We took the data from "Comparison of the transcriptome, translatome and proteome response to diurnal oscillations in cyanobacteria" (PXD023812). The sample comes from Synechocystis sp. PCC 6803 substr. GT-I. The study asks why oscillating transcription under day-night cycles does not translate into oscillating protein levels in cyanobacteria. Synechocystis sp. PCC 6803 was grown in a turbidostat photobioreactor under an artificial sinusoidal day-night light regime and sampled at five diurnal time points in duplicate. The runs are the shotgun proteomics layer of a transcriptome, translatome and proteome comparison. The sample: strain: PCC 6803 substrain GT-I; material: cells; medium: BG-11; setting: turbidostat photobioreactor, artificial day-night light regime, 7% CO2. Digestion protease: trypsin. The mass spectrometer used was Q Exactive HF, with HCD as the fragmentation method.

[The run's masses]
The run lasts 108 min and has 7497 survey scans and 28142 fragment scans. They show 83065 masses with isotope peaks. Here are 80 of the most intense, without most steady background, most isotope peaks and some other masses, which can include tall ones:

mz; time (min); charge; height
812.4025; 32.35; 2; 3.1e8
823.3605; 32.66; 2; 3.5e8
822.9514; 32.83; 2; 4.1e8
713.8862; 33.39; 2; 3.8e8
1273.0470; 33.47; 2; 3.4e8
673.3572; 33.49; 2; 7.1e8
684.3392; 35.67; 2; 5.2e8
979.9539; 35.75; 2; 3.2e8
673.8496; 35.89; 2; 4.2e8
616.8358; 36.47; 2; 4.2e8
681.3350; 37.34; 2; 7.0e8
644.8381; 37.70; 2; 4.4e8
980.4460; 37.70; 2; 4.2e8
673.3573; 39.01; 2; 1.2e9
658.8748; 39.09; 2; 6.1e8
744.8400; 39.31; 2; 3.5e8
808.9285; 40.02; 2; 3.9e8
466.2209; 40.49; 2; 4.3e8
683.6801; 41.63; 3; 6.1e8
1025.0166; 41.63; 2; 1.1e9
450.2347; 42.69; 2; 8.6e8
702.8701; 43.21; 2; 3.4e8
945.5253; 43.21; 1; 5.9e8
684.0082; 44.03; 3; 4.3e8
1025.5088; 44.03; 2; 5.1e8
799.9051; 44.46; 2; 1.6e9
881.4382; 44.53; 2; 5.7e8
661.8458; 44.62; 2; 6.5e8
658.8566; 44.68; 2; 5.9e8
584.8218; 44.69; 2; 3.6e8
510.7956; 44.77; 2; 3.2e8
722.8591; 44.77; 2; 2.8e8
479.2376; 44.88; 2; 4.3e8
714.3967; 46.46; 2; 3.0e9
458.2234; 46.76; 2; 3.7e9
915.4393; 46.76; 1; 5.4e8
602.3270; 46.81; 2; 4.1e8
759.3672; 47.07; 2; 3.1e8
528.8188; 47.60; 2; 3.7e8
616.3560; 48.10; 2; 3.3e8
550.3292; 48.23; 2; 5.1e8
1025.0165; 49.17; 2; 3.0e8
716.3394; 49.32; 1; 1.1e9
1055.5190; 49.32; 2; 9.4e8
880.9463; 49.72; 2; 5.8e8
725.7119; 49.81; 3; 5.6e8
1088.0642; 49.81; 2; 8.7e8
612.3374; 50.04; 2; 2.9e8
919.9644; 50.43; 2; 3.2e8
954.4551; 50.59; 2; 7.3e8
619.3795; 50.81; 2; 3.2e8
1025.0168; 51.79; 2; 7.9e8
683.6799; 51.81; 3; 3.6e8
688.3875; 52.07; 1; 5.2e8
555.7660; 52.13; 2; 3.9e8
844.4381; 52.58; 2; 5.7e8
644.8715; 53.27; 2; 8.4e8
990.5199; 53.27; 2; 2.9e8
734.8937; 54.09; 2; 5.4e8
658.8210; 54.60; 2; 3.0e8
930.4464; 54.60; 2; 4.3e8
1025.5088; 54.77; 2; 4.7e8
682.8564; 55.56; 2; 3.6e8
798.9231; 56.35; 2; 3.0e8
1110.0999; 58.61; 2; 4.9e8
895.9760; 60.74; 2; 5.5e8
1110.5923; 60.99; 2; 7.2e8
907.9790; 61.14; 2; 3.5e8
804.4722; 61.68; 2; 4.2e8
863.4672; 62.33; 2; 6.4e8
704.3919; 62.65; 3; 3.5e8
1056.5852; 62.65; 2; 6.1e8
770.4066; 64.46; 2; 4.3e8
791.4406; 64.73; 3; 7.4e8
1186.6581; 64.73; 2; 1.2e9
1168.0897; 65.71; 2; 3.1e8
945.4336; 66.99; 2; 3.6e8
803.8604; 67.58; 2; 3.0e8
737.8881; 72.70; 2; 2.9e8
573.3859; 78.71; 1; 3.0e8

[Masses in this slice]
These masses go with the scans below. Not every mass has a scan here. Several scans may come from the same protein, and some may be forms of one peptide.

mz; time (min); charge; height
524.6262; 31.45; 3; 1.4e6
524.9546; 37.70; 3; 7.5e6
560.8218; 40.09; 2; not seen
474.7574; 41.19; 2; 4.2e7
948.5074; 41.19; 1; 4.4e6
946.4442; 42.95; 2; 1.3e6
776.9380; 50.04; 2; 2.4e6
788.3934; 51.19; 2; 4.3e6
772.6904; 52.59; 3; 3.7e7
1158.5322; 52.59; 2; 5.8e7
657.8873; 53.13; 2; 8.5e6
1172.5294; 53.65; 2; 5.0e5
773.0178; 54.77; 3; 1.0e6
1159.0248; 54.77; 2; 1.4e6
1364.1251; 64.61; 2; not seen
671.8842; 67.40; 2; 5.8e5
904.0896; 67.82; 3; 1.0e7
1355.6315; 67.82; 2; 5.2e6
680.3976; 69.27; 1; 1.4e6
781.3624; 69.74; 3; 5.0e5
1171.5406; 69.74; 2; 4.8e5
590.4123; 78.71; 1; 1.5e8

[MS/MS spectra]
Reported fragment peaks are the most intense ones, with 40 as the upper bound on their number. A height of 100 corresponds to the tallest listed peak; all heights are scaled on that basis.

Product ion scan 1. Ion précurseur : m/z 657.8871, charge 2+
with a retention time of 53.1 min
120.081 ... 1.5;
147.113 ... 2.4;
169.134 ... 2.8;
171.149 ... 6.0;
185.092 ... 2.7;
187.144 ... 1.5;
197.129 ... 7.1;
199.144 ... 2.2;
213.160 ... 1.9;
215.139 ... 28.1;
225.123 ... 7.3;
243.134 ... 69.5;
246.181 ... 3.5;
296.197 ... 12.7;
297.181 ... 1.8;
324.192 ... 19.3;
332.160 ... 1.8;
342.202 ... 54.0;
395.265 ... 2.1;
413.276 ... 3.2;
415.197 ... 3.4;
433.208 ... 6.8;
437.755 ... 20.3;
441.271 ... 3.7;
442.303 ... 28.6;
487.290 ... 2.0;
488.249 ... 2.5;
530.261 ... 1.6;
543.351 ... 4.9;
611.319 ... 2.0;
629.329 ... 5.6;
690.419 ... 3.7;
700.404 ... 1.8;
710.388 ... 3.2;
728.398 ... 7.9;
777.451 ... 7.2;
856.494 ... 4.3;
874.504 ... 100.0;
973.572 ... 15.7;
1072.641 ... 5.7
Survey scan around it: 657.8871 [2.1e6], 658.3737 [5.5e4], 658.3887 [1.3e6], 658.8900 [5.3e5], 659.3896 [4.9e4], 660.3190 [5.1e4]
Peak labels:
y1 +K: 147.11
y2 +V: 246.18
y4 +PV: 442.30
y5 +T: 543.35
y6 +F: 690.42
y7 +S: 777.45
y8 +P: 874.50
y8^2: 437.76
y9 +V: 973.57
y9^2: 487.29
y10 +V: 1072.64
b2 +EL: 243.13
b3 +V: 342.20
b4 +V: 441.27
y8-H2O: 856.49
b2-H2O: 225.12
b3-H2O: 324.19
a2: 215.14
a4: 413.28
int. VP-CO: 169.13
int. VV-CO: 171.15
int. PS: 185.09
int. VP: 197.13
int. VV: 199.14
int. LV: 213.16
int. VVP: 296.20
int. PSF: 332.16
int. PSFT: 433.21
int. PSFTP: 530.26
int. PSFTPV: 629.33
immonium F: 120.08
Best candidate: ELVVPSFTPVVK
Reliability: 99%

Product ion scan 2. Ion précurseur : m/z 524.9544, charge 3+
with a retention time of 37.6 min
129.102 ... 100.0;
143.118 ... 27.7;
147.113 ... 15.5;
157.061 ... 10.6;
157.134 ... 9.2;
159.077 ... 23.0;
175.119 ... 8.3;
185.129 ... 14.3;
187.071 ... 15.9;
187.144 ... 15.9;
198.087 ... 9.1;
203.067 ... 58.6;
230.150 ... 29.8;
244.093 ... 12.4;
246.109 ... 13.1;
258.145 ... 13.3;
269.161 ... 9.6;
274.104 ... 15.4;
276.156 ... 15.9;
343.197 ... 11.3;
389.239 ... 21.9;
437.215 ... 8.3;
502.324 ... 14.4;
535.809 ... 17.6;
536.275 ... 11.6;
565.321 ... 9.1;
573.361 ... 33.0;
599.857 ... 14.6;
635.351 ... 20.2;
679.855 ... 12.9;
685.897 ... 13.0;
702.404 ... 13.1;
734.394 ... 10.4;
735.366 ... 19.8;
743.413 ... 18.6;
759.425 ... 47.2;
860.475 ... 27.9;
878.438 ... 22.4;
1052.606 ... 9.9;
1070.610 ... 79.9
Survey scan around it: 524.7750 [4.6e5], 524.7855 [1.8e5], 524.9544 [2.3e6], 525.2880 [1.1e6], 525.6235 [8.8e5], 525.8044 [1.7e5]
Peak labels:
y1 +K: 147.11
y2 +E: 276.16
y3 +L: 389.24
y4 +L: 502.32
y5 +A: 573.36
y6 +E: 702.40
y7 +G: 759.43
y8 +T: 860.48
y10 +PL: 1070.61
y10^2: 535.81
y11^2 +K: 599.86
y13^2 +AT: 685.90
y14^2 +N[Deamidated]: 743.41
b2 +SN[Deamidated]: 203.07
b3 +A: 274.10
b11^2: 536.28
y1-H2O: 129.10
y2-H2O: 258.15
y10-H2O: 1052.61
a3: 246.11
int. AL-CO: 157.13
int. TG: 159.08
int. AL: 185.13
int. N[Deamidated]A: 187.07
int. TK: 230.15
Best candidate: SN[Deamidated]ATKPLTGEALLEK
Reliability: 98%

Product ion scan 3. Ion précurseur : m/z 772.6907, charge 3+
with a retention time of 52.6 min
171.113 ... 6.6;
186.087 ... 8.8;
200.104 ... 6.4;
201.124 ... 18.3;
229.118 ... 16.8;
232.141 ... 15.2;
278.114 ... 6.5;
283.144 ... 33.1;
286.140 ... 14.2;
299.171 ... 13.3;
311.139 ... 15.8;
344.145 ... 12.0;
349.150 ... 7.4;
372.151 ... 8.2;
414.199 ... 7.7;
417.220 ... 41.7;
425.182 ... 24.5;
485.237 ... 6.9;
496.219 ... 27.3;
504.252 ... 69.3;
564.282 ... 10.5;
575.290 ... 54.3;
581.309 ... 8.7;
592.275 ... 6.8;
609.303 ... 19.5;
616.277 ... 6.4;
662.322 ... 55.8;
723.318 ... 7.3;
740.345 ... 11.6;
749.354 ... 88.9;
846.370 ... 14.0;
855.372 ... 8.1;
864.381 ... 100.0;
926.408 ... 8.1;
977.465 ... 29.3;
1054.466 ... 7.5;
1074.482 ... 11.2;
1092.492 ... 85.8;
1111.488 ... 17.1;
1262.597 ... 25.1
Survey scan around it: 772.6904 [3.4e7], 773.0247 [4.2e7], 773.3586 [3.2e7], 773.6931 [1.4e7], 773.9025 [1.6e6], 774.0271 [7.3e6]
Peak labels:
y2 +GR: 232.14
y4 +GQ: 417.22
y5 +S: 504.25
y6 +A: 575.29
y7 +S: 662.32
y8 +S: 749.35
y9 +D: 864.38
y10 +L: 977.47
y11 +D: 1092.49
y13 +GI: 1262.60
b2 +FY: 311.14
b3 +N: 425.18
b4 +A: 496.22
b5 +L: 609.30
b6 +M: 740.35
b7 +D: 855.37
b8 +A: 926.41
b9 +Q: 1054.47
b10 +G: 1111.49
y9-H2O: 846.37
y11-H2O: 1074.48
b5-NH3: 592.28
b6-NH3: 723.32
a2: 283.14
a5: 581.31
int. GI: 171.11
int. NA: 186.09
int. AQ: 200.10
int. ID-CO: 201.12
int. ID: 229.12
int. YN: 278.11
int. GID: 286.14
int. NAL: 299.17
int. DLD: 344.15
int. YNA: 349.15
int. DAQG: 372.15
int. QGID: 414.20
Best candidate: FYNALMDAQGIDLDSSASGQGR
Reliability: 99%

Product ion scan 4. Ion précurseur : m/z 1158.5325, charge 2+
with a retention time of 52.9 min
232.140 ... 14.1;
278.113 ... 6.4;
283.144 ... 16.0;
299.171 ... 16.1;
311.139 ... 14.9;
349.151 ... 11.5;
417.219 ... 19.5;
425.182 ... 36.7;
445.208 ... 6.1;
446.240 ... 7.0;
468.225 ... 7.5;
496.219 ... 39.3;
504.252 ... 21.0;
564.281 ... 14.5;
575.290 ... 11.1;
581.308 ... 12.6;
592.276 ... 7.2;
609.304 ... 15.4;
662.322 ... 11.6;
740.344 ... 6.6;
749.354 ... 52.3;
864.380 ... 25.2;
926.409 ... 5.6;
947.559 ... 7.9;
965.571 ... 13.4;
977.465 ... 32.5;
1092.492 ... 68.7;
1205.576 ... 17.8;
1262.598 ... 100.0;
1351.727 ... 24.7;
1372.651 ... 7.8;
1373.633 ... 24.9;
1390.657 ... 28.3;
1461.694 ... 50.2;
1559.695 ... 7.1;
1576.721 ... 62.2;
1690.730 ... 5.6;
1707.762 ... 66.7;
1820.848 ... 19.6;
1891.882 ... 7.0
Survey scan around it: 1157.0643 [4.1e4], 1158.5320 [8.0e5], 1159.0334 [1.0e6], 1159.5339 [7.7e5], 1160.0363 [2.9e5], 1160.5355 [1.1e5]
The same neutral mass as scan 3, at another charge and at about the same time. Recurring here: scan 3's y5, y6, y7, y8, y9, y10, y11 and y13.
Peak labels:
y2 +GR: 232.14
y4 +GQ: 417.22
y5 +S: 504.25
y6 +A: 575.29
y7 +S: 662.32
y8 +S: 749.35
y9 +D: 864.38
y10 +L: 977.47
y11 +D: 1092.49
y12 +I: 1205.58
y13 +G: 1262.60
y14 +Q: 1390.66
y15 +A: 1461.69
y16 +D: 1576.72
y17 +M: 1707.76
y18 +L: 1820.85
y19 +A: 1891.88
b2 +FY: 311.14
b3 +N: 425.18
b4 +A: 496.22
b5 +L: 609.30
b6 +M: 740.34
b8 +DA: 926.41
y14-H2O: 1372.65
y14-NH3: 1373.63
y16-NH3: 1559.70
y17-NH3: 1690.73
b5-NH3: 592.28
a2: 283.14
a4: 468.23
a5: 581.31
int. YN: 278.11
int. NAL: 299.17
int. YNA: 349.15
Best candidate: FYNALMDAQGIDLDSSASGQGR
Reliability: 99%

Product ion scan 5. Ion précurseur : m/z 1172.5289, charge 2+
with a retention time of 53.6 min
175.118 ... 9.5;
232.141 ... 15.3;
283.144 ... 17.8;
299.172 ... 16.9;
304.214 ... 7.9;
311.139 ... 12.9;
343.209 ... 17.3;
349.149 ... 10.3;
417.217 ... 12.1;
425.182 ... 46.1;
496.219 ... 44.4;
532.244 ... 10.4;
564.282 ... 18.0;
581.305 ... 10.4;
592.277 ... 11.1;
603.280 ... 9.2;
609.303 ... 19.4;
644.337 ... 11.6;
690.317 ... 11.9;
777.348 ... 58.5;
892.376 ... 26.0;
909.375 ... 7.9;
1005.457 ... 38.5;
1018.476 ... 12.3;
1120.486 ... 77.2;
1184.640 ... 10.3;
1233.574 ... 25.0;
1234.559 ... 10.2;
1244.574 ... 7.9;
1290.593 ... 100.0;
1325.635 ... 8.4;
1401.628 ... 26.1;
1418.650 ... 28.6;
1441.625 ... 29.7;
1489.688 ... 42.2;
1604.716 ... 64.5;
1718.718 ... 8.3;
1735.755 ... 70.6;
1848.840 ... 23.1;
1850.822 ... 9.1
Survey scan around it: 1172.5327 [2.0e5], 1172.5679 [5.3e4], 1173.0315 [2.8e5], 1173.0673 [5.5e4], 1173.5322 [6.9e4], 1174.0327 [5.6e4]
Against scan 4, this peptide measures about 27.99 Da heavier. Recurring here: scan 4's b2, b3, b4, b5, y2 and y4. Shifted by that mass: scan 4's y5 to 532.24, y6 to 603.28, y7 to 690.32, y8 to 777.35, y9 to 892.38.
Peak labels:
y1 +R: 175.12
y2 +G: 232.14
y4 +GQ: 417.22
y5 +S[Formyl]: 532.24
y6 +A: 603.28
y7 +S: 690.32
y8 +S: 777.35
y9 +D: 892.38
y10 +L: 1005.46
y11 +D: 1120.49
y12 +I: 1233.57
y13 +G: 1290.59
y14 +Q: 1418.65
y15 +A: 1489.69
y16 +D: 1604.72
y17 +M: 1735.76
y18 +L: 1848.84
b2 +FY: 311.14
b3 +N: 425.18
b4 +A: 496.22
b5 +L: 609.30
y14-NH3: 1401.63
y17-NH3: 1718.72
b5-NH3: 592.28
b8-NH3: 909.38
a2: 283.14
a5: 581.31
int. NAL: 299.17
int. YNA: 349.15
Best candidate: FYNALMDAQGIDLDSSAS[Formyl]GQGR
Reliability: 90%

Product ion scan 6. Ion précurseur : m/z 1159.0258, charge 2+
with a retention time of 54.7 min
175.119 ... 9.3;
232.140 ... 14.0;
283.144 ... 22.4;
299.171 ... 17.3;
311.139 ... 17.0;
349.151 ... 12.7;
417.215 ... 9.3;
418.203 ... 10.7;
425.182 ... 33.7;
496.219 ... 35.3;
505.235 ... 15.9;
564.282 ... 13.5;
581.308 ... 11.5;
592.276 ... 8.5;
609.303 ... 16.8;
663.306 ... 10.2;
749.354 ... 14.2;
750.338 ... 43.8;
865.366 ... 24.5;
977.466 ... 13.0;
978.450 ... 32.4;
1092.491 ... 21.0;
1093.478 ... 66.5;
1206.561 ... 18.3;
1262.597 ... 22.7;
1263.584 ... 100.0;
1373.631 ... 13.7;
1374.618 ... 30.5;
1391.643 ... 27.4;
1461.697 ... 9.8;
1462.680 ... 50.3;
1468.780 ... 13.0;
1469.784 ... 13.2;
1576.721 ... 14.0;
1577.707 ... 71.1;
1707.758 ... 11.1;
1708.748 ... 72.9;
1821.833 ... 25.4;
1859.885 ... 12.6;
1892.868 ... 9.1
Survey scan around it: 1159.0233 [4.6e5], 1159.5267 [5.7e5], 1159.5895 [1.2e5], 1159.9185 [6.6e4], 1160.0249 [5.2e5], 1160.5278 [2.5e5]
Against scan 4, this peptide measures about 0.99 Da heavier. Shared peaks include that scan's b2, b3, b4, b5 and y2. Moved by the same mass: scan 4's y4 to 418.20, y5 to 505.24, y7 to 663.31, y8 to 750.34, y9 to 865.37.
Peak labels:
y1 +R: 175.12
y2 +G: 232.14
y4 +GQ[Deamidated]: 418.20
y5 +S: 505.24
y7 +SA: 663.31
y8 +S: 750.34
y9 +D: 865.37
y10 +L: 978.45
y11 +D: 1093.48
y12 +I: 1206.56
y13 +G: 1263.58
y14 +Q: 1391.64
y15 +A: 1462.68
y16 +D: 1577.71
y17 +M: 1708.75
y18 +L: 1821.83
y19 +A: 1892.87
b2 +FY: 311.14
b3 +N: 425.18
b4 +A: 496.22
b5 +L: 609.30
y14-H2O: 1373.63
y14-NH3: 1374.62
b5-NH3: 592.28
a2: 283.14
a5: 581.31
int. NAL: 299.17
int. YNA: 349.15
Best candidate: FYNALMDAQGIDLDSSASGQ[Deamidated]GR
Reliability: 95%

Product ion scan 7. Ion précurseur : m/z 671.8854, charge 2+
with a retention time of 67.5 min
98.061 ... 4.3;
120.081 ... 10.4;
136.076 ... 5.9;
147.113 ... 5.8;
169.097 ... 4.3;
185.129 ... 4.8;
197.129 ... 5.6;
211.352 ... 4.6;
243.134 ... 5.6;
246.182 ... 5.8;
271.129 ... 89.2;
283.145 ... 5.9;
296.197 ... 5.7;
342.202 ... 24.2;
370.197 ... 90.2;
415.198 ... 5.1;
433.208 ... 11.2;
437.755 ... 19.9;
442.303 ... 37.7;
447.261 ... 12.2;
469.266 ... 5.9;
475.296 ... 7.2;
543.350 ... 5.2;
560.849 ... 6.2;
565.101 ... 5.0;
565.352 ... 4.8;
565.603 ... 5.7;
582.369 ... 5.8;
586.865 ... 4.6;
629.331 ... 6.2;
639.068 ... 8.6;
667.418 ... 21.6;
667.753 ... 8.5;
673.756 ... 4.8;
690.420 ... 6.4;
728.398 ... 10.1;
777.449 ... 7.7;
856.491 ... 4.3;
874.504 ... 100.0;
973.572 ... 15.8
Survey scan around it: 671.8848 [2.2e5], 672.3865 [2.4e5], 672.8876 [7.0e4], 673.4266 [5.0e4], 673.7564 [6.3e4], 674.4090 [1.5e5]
Against scan 1, this peptide measures about 28.00 Da heavier. Shared peaks include scan 1's y2, y4, y5, y6, y7, y8, y8^2 and y9. Moved by the same mass: that scan's b2 to 271.13, b3 to 370.20, b4 to 469.27.
Peak labels:
y1 +K: 147.11
y2 +V: 246.18
y4 +PV: 442.30
y5 +T: 543.35
y6 +F: 690.42
y7 +S: 777.45
y8 +P: 874.50
y8^2: 437.76
y9 +V: 973.57
b2 +[Formyl]-EL: 271.13
b3 +V: 370.20
b4 +V: 469.27
y8-H2O: 856.49
a2: 243.13
a3: 342.20
int. VP: 197.13
int. VVP: 296.20
int. PSFT: 433.21
int. PSFTPV: 629.33
immonium F: 120.08
Best candidate: [Formyl]-ELVVPSFTPVVK
Reliability: 90%

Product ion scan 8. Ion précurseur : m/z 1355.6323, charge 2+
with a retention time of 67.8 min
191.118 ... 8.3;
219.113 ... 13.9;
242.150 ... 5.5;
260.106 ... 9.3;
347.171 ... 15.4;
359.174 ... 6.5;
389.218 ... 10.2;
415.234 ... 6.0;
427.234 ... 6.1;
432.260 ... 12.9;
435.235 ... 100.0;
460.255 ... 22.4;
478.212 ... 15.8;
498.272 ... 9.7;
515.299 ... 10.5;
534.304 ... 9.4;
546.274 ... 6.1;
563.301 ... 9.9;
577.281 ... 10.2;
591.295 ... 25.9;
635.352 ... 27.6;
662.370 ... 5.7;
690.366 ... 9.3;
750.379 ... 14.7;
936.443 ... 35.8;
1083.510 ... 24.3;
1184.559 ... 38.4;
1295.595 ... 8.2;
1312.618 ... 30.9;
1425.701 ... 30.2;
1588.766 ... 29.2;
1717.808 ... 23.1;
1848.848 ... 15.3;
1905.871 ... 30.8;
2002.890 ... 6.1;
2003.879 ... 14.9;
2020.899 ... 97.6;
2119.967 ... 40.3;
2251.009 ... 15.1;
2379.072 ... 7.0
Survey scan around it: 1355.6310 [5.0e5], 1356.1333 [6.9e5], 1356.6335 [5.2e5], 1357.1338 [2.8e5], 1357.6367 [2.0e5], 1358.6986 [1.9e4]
Peak labels:
y3 +PYR: 435.24
y4 +V: 534.30
y5 +T: 635.35
y6 +D: 750.38
y8 +GE: 936.44
y9 +F: 1083.51
y10 +T: 1184.56
y11 +Q: 1312.62
y12 +L: 1425.70
y13 +Y: 1588.77
y14 +E: 1717.81
y15 +M: 1848.85
y16 +G: 1905.87
y17 +N[Deamidated]: 2020.90
y18 +V: 2119.97
y19 +M: 2251.01
y21 +GA: 2379.07
b2 +AF: 219.11
b4 +IG: 389.22
b5 +A: 460.26
b6 +M: 591.30
b7 +V: 690.37
y11-NH3: 1295.60
y17-H2O: 2002.89
y17-NH3: 2003.88
a2: 191.12
a5: 432.26
a6: 563.30
a7: 662.37
int. LQ: 242.15
int. GAM: 260.11
int. GAMV: 359.17
Best candidate: AFIGAMVN[Deamidated]GMEYLQTFGEDTVPYR
Reliability: 99%

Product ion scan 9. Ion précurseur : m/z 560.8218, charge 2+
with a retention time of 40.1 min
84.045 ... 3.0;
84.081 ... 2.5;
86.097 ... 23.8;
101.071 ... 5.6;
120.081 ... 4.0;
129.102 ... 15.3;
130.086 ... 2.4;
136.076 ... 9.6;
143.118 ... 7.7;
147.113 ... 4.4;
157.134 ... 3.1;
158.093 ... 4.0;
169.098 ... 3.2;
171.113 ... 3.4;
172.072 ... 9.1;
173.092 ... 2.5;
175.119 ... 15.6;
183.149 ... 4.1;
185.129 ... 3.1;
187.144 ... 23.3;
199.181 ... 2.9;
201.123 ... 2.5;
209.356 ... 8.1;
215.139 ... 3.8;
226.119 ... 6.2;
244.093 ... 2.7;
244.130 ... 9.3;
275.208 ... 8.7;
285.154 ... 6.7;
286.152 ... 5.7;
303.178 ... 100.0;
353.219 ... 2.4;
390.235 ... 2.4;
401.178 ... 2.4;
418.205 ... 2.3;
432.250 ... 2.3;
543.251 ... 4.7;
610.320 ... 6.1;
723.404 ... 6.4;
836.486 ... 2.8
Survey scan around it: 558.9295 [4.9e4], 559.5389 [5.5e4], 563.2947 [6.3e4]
Peak labels:
y1 +K: 147.11
y6: 610.32
y7 +I: 723.40
y8 +L: 836.49
b2 +GN: 172.07
b3 +L: 285.15
y1-H2O: 129.10
y1-NH3: 130.09
immonium K-NH3: 84.08
immonium L/I: 86.10
immonium Y: 136.08
Best candidate: GNLLIGAAYTK
Reliability: 90%

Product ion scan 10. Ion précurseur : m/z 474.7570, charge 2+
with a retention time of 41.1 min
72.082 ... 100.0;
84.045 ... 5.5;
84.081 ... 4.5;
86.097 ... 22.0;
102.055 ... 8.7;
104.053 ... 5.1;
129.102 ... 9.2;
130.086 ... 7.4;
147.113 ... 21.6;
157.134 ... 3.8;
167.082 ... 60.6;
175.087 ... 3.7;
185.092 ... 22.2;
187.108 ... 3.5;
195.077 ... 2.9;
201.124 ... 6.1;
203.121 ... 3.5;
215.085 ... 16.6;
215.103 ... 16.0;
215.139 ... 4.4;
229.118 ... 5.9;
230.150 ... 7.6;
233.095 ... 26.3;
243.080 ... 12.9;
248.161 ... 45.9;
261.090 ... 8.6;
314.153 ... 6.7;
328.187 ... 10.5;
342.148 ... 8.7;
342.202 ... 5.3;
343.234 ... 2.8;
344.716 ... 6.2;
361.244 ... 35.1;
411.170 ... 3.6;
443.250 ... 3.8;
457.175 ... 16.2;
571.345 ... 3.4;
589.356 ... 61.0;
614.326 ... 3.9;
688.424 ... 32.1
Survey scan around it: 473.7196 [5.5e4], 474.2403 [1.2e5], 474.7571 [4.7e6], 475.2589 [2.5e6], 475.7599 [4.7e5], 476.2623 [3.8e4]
Peak labels:
y1 +K: 147.11
y2 +T: 248.16
y3 +L: 361.24
y5 +DI: 589.36
y6 +V: 688.42
y6^2: 344.72
b2 +EM: 261.09
y1-H2O: 129.10
y1-NH3: 130.09
y2-H2O: 230.15
y3-H2O: 343.23
y5-H2O: 571.35
b2-H2O: 243.08
b3-H2O: 342.15
b4-H2O: 457.18
a1: 102.06
a2: 233.10
int. VD-CO: 187.11
int. DI-CO: 201.12
int. VD: 215.10
int. LT: 215.14
int. DI: 229.12
int. VDI: 328.19
int. DIL: 342.20
int. DILT: 443.25
immonium V: 72.08
immonium E-H2O: 84.05
immonium K-NH3: 84.08
immonium L/I: 86.10
immonium M: 104.05
Best candidate: EMVDILTK
Reliability: 99%

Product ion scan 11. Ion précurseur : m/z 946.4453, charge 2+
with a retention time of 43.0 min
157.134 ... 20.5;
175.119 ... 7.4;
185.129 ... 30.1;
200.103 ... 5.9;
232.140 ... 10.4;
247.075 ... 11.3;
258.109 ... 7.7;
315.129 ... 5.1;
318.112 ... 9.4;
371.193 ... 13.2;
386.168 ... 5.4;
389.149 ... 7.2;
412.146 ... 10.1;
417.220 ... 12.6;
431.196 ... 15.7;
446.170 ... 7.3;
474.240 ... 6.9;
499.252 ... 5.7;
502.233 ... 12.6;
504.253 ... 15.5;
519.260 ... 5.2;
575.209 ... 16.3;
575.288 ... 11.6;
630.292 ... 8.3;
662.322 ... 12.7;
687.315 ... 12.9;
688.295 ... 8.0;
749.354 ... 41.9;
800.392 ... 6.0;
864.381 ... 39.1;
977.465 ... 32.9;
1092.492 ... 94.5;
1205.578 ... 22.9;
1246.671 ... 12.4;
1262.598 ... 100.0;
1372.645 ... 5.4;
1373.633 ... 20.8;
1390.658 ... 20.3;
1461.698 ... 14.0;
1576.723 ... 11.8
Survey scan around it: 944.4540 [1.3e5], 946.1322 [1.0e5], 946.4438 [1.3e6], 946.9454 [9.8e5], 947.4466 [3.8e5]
Against scan 3, this peptide measures about 424.17 Da lighter. The peaks in common include that scan's y5, y6, y7, y8, y9, y10, y11 and y13. Shifted by that mass: that scan's b5 to 185.13 (b2 here), b7 to 431.20 (b4 here), b8 to 502.23 (b5 here), b9 to 630.29 (b6 here), b10 to 687.32 (b7 here).
Peak labels:
y1 +R: 175.12
y2 +G: 232.14
y4 +GQ: 417.22
y5 +S: 504.25
y6 +A: 575.29
y7 +S: 662.32
y8 +S: 749.35
y9 +D: 864.38
y10 +L: 977.47
y11 +D: 1092.49
y12 +I: 1205.58
y13 +G: 1262.60
y14 +Q: 1390.66
y15 +A: 1461.70
y16 +D: 1576.72
b2 +AL: 185.13
b4 +MD: 431.20
b5 +A: 502.23
b6 +Q: 630.29
b7 +G: 687.32
b8 +I: 800.39
y14-H2O: 1372.65
y14-NH3: 1373.63
a2: 157.13
a5: 474.24
int. AQ: 200.10
int. MD: 247.08
int. DAQ: 315.13
int. MDA: 318.11
int. MDAQ: 446.17
Best candidate: ALMDAQGIDLDSSASGQGR
Reliability: 99%

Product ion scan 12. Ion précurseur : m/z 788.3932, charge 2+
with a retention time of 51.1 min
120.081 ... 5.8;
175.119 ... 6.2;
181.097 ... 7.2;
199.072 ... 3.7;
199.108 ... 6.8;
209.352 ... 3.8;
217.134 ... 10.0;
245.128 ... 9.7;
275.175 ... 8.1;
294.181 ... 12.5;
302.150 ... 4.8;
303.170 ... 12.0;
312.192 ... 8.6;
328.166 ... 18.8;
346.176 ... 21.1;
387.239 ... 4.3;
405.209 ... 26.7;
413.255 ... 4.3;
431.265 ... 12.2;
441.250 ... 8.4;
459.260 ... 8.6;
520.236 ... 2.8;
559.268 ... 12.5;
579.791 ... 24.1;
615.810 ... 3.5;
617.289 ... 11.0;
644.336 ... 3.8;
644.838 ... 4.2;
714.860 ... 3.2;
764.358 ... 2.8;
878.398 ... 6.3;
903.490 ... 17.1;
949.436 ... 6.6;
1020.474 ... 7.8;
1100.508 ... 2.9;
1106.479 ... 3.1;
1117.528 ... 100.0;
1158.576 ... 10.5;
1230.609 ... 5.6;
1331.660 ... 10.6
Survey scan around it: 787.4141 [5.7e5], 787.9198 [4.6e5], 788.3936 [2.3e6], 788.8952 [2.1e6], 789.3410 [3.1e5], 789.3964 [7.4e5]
Peak labels:
y1 +R: 175.12
y3 +TE: 405.21
y4 +N[Deamidated]: 520.24
y5 +P: 617.29
y6 +F: 764.36
y7 +N: 878.40
y8 +A: 949.44
y9 +A: 1020.47
y10 +P: 1117.53
y10^2: 559.27
y11 +L: 1230.61
y11^2: 615.81
y12 +T: 1331.66
y13^2 +P: 714.86
b2 +FP: 245.13
b3 +T: 346.18
b4 +L: 459.26
y10-NH3: 1100.51
b3-H2O: 328.17
b4-H2O: 441.25
a2: 217.13
a4: 431.27
int. PT-H2O: 181.10
int. PT: 199.11
int. PTL-H2O: 294.18
int. PTL: 312.19
immonium F: 120.08
Best candidate: FPTLPAANFPN[Deamidated]TER
Reliability: 99%

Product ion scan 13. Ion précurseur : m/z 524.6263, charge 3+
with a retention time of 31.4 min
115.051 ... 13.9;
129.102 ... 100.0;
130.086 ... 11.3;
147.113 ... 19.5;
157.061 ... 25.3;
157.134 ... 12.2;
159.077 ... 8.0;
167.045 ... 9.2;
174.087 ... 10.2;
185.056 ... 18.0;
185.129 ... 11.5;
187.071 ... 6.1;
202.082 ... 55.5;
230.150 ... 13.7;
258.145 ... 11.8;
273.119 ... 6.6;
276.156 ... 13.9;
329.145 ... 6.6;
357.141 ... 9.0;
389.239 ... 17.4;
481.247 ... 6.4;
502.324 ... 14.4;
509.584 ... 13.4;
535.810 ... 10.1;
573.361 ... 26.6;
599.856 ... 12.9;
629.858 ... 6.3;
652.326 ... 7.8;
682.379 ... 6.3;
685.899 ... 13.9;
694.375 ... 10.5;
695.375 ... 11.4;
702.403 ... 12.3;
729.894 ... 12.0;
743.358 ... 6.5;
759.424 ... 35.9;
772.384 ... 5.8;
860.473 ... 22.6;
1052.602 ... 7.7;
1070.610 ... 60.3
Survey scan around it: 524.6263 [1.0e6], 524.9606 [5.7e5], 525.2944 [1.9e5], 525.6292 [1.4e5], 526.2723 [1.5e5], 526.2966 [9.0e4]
Compared with scan 2, this peptide measures about 0.98 Da lighter. Shared peaks include scan 2's y5, y6, y7, y8, y10, y10^2, y11^2 and y13^2. Moved by the same mass: that scan's b2 to 202.08, b3 to 273.12.
Peak labels:
y1 +K: 147.11
y2 +E: 276.16
y3 +L: 389.24
y4 +L: 502.32
y5 +A: 573.36
y6 +E: 702.40
y7 +G: 759.42
y8 +T: 860.47
y10 +PL: 1070.61
y10^2: 535.81
y11^2 +K: 599.86
y13^2 +AT: 685.90
b2 +SN: 202.08
b3 +A: 273.12
y1-H2O: 129.10
y1-NH3: 130.09
y2-H2O: 258.15
y10-H2O: 1052.60
b2-NH3: 185.06
b4-NH3: 357.14
b7-NH3: 695.38
a2: 174.09
int. AL-CO: 157.13
int. TG: 159.08
int. AL: 185.13
int. GE: 187.07
int. TK: 230.15
Best candidate: SNATKPLTGEALLEK
Reliability: 99%

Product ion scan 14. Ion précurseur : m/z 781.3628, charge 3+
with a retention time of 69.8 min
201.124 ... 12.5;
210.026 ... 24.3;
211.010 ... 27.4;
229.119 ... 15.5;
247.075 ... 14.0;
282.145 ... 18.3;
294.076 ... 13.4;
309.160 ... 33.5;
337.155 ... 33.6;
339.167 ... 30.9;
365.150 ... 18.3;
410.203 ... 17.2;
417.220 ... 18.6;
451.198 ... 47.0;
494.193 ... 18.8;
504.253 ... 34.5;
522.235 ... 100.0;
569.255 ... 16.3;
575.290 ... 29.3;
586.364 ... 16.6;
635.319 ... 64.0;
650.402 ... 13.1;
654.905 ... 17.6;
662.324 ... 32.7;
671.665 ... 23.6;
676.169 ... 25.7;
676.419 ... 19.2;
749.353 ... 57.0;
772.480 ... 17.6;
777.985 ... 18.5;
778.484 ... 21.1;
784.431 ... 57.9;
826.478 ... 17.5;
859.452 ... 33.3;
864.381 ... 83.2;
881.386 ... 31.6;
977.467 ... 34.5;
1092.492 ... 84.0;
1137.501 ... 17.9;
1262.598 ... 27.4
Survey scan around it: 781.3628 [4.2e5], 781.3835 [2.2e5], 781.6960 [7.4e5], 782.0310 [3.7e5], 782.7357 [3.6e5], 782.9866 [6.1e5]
Against scan 4, this peptide measures about 26.02 Da heavier. Recurring here: scan 4's y5, y6, y7, y8, y9, y10, y11 and y13. Moved by the same mass: scan 4's b2 to 337.16, b3 to 451.20, b4 to 522.24, b5 to 635.32.
Peak labels:
y4: 417.22
y5 +S: 504.25
y6 +A: 575.29
y7 +S: 662.32
y8 +S: 749.35
y9 +D: 864.38
y10 +L: 977.47
y11 +D: 1092.49
y13 +GI: 1262.60
b2 +[Delta:H(2)C(2)]-FY: 337.16
b3 +N: 451.20
b4 +A: 522.24
b5 +L: 635.32
b7 +MD: 881.39
b10 +AQG: 1137.50
a2: 309.16
int. ID-CO: 201.12
int. ID: 229.12
int. MD: 247.08
Best candidate: [Delta:H(2)C(2)]-FYNALMDAQGIDLDSSASGQGR
Reliability: 90%

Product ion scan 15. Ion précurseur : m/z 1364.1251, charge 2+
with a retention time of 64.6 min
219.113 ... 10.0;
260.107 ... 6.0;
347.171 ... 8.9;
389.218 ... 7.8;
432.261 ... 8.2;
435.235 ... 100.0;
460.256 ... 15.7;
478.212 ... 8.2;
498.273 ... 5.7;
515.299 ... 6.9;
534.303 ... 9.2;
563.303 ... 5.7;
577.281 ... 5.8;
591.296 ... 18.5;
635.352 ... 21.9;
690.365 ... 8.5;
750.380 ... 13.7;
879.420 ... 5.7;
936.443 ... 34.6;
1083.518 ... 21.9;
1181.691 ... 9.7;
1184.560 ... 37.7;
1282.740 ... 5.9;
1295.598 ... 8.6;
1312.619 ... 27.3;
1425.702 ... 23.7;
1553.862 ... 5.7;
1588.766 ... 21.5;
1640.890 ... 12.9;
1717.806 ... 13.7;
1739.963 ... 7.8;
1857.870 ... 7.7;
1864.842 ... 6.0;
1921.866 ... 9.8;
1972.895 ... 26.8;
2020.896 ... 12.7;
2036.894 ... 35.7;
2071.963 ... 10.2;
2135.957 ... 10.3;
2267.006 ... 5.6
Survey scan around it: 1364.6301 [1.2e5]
Peak labels:
y3 +PYR: 435.24
y4 +V: 534.30
y5 +T: 635.35
y6 +D: 750.38
y7 +E: 879.42
y8 +G: 936.44
y9 +F: 1083.52
y10 +T: 1184.56
y11 +Q: 1312.62
y12 +L: 1425.70
y13 +Y: 1588.77
y14 +E: 1717.81
y15 +M[Oxidation]: 1864.84
y16 +G: 1921.87
y17 +N[Deamidated]: 2036.89
y18 +V: 2135.96
y19 +M: 2267.01
b2 +AF: 219.11
b4 +IG: 389.22
b5 +A: 460.26
b6 +M: 591.30
b7 +V: 690.37
y11-NH3: 1295.60
y16-CH4SO: 1857.87
y17-CH4SO: 1972.90
y18-CH4SO: 2071.96
a5: 432.26
a6: 563.30
int. GAM: 260.11
Best candidate: AFIGAMVN[Deamidated]GM[Oxidation]EYLQTFGEDTVPYR via the M+1 peak
Reliability: 90%

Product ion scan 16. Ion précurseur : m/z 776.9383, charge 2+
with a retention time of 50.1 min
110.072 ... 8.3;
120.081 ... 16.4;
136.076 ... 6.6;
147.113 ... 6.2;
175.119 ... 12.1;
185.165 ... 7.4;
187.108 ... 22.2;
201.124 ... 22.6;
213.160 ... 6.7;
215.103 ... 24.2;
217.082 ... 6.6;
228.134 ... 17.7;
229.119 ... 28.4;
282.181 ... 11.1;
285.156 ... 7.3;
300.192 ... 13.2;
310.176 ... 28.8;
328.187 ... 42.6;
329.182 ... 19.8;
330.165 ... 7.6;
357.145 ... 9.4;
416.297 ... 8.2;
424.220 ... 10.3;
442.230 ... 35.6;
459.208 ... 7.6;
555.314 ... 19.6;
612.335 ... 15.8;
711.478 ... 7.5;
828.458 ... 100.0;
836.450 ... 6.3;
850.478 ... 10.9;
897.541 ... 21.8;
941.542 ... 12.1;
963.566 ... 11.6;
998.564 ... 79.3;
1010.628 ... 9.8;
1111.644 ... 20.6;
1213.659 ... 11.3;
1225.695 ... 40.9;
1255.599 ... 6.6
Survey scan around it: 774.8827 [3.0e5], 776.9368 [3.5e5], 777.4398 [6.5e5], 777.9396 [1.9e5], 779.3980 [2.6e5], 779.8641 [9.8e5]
Peak labels:
y1 +K: 147.11
y3 +RI: 416.30
y7: 828.46
y8 +I: 941.54
y9 +G: 998.56
y10 +I: 1111.64
y11 +N: 1225.70
b2 +[Acetyl]-AT: 215.10
b3 +I: 328.19
b4 +N: 442.23
b5 +I: 555.31
b6 +G: 612.34
b3-H2O: 310.18
b4-H2O: 424.22
a2: 187.11
a3: 300.19
int. IN: 228.13
int. NIG: 285.16
int. TIN: 329.18
Best candidate: [Acetyl]-ATINIGIPEADRIK
Reliability: 99%

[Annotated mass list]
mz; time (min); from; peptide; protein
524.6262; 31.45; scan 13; SNATKPLTGEALLEK; Sll0822 protein (Q55432)
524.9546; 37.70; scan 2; SN[Deamidated]ATKPLTGEALLEK; Sll0822 protein (Q55432)
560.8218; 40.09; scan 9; GNLLIGAAYTK; Sll0822 protein (Q55432)
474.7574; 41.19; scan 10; EMVDILTK; mrgA
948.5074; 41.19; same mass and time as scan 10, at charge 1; EMVDILTK; mrgA
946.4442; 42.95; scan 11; ALMDAQGIDLDSSASGQGR; Sll0822 protein (Q55432)
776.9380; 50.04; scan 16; [Acetyl]-ATINIGIPEADRIK; mrgA
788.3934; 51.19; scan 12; FPTLPAANFPN[Deamidated]TER; apcE
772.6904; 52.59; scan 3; FYNALMDAQGIDLDSSASGQGR; Sll0822 protein (Q55432)
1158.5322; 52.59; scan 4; FYNALMDAQGIDLDSSASGQGR; Sll0822 protein (Q55432)
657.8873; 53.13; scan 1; ELVVPSFTPVVK; apcE
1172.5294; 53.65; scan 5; FYNALMDAQGIDLDSSAS[Formyl]GQGR; Sll0822 protein (Q55432)
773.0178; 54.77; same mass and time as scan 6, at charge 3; FYNALMDAQGIDLDSSASGQ[Deamidated]GR; Sll0822 protein (Q55432)
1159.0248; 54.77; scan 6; FYNALMDAQGIDLDSSASGQ[Deamidated]GR; Sll0822 protein (Q55432)
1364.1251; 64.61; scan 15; AFIGAMVN[Deamidated]GM[Oxidation]EYLQTFGEDTVPYR via the M+1 peak; apcE
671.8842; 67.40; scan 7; [Formyl]-ELVVPSFTPVVK; apcE
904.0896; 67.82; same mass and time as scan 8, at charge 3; AFIGAMVN[Deamidated]GMEYLQTFGEDTVPYR; apcE
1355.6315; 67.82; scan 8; AFIGAMVN[Deamidated]GMEYLQTFGEDTVPYR; apcE
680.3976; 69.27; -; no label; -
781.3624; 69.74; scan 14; [Delta:H(2)C(2)]-FYNALMDAQGIDLDSSASGQGR; Sll0822 protein (Q55432)
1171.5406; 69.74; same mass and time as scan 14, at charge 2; [Delta:H(2)C(2)]-FYNALMDAQGIDLDSSASGQGR; Sll0822 protein (Q55432)
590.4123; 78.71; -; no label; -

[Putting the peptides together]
- Scans 1, 7, 8, 12 and 15: 3 peptides of Phycobiliprotein ApcE (apcE, Q55544). These scans cover residues 833-856, 858-871 and 882-893 of its 896 residues.
- Scans 2, 3, 4, 5, 6, 9, 11, 13 and 14: 4 peptides of Sll0822 protein (sll0822, Q55432). These scans cover residues 4-18, 52-73 and 88-98 of its 129 residues.
- Scans 10 and 16: 2 peptides of Protein MrgA (mrgA, P73321). These scans cover residues 2-15 and 102-109 of its 156 residues.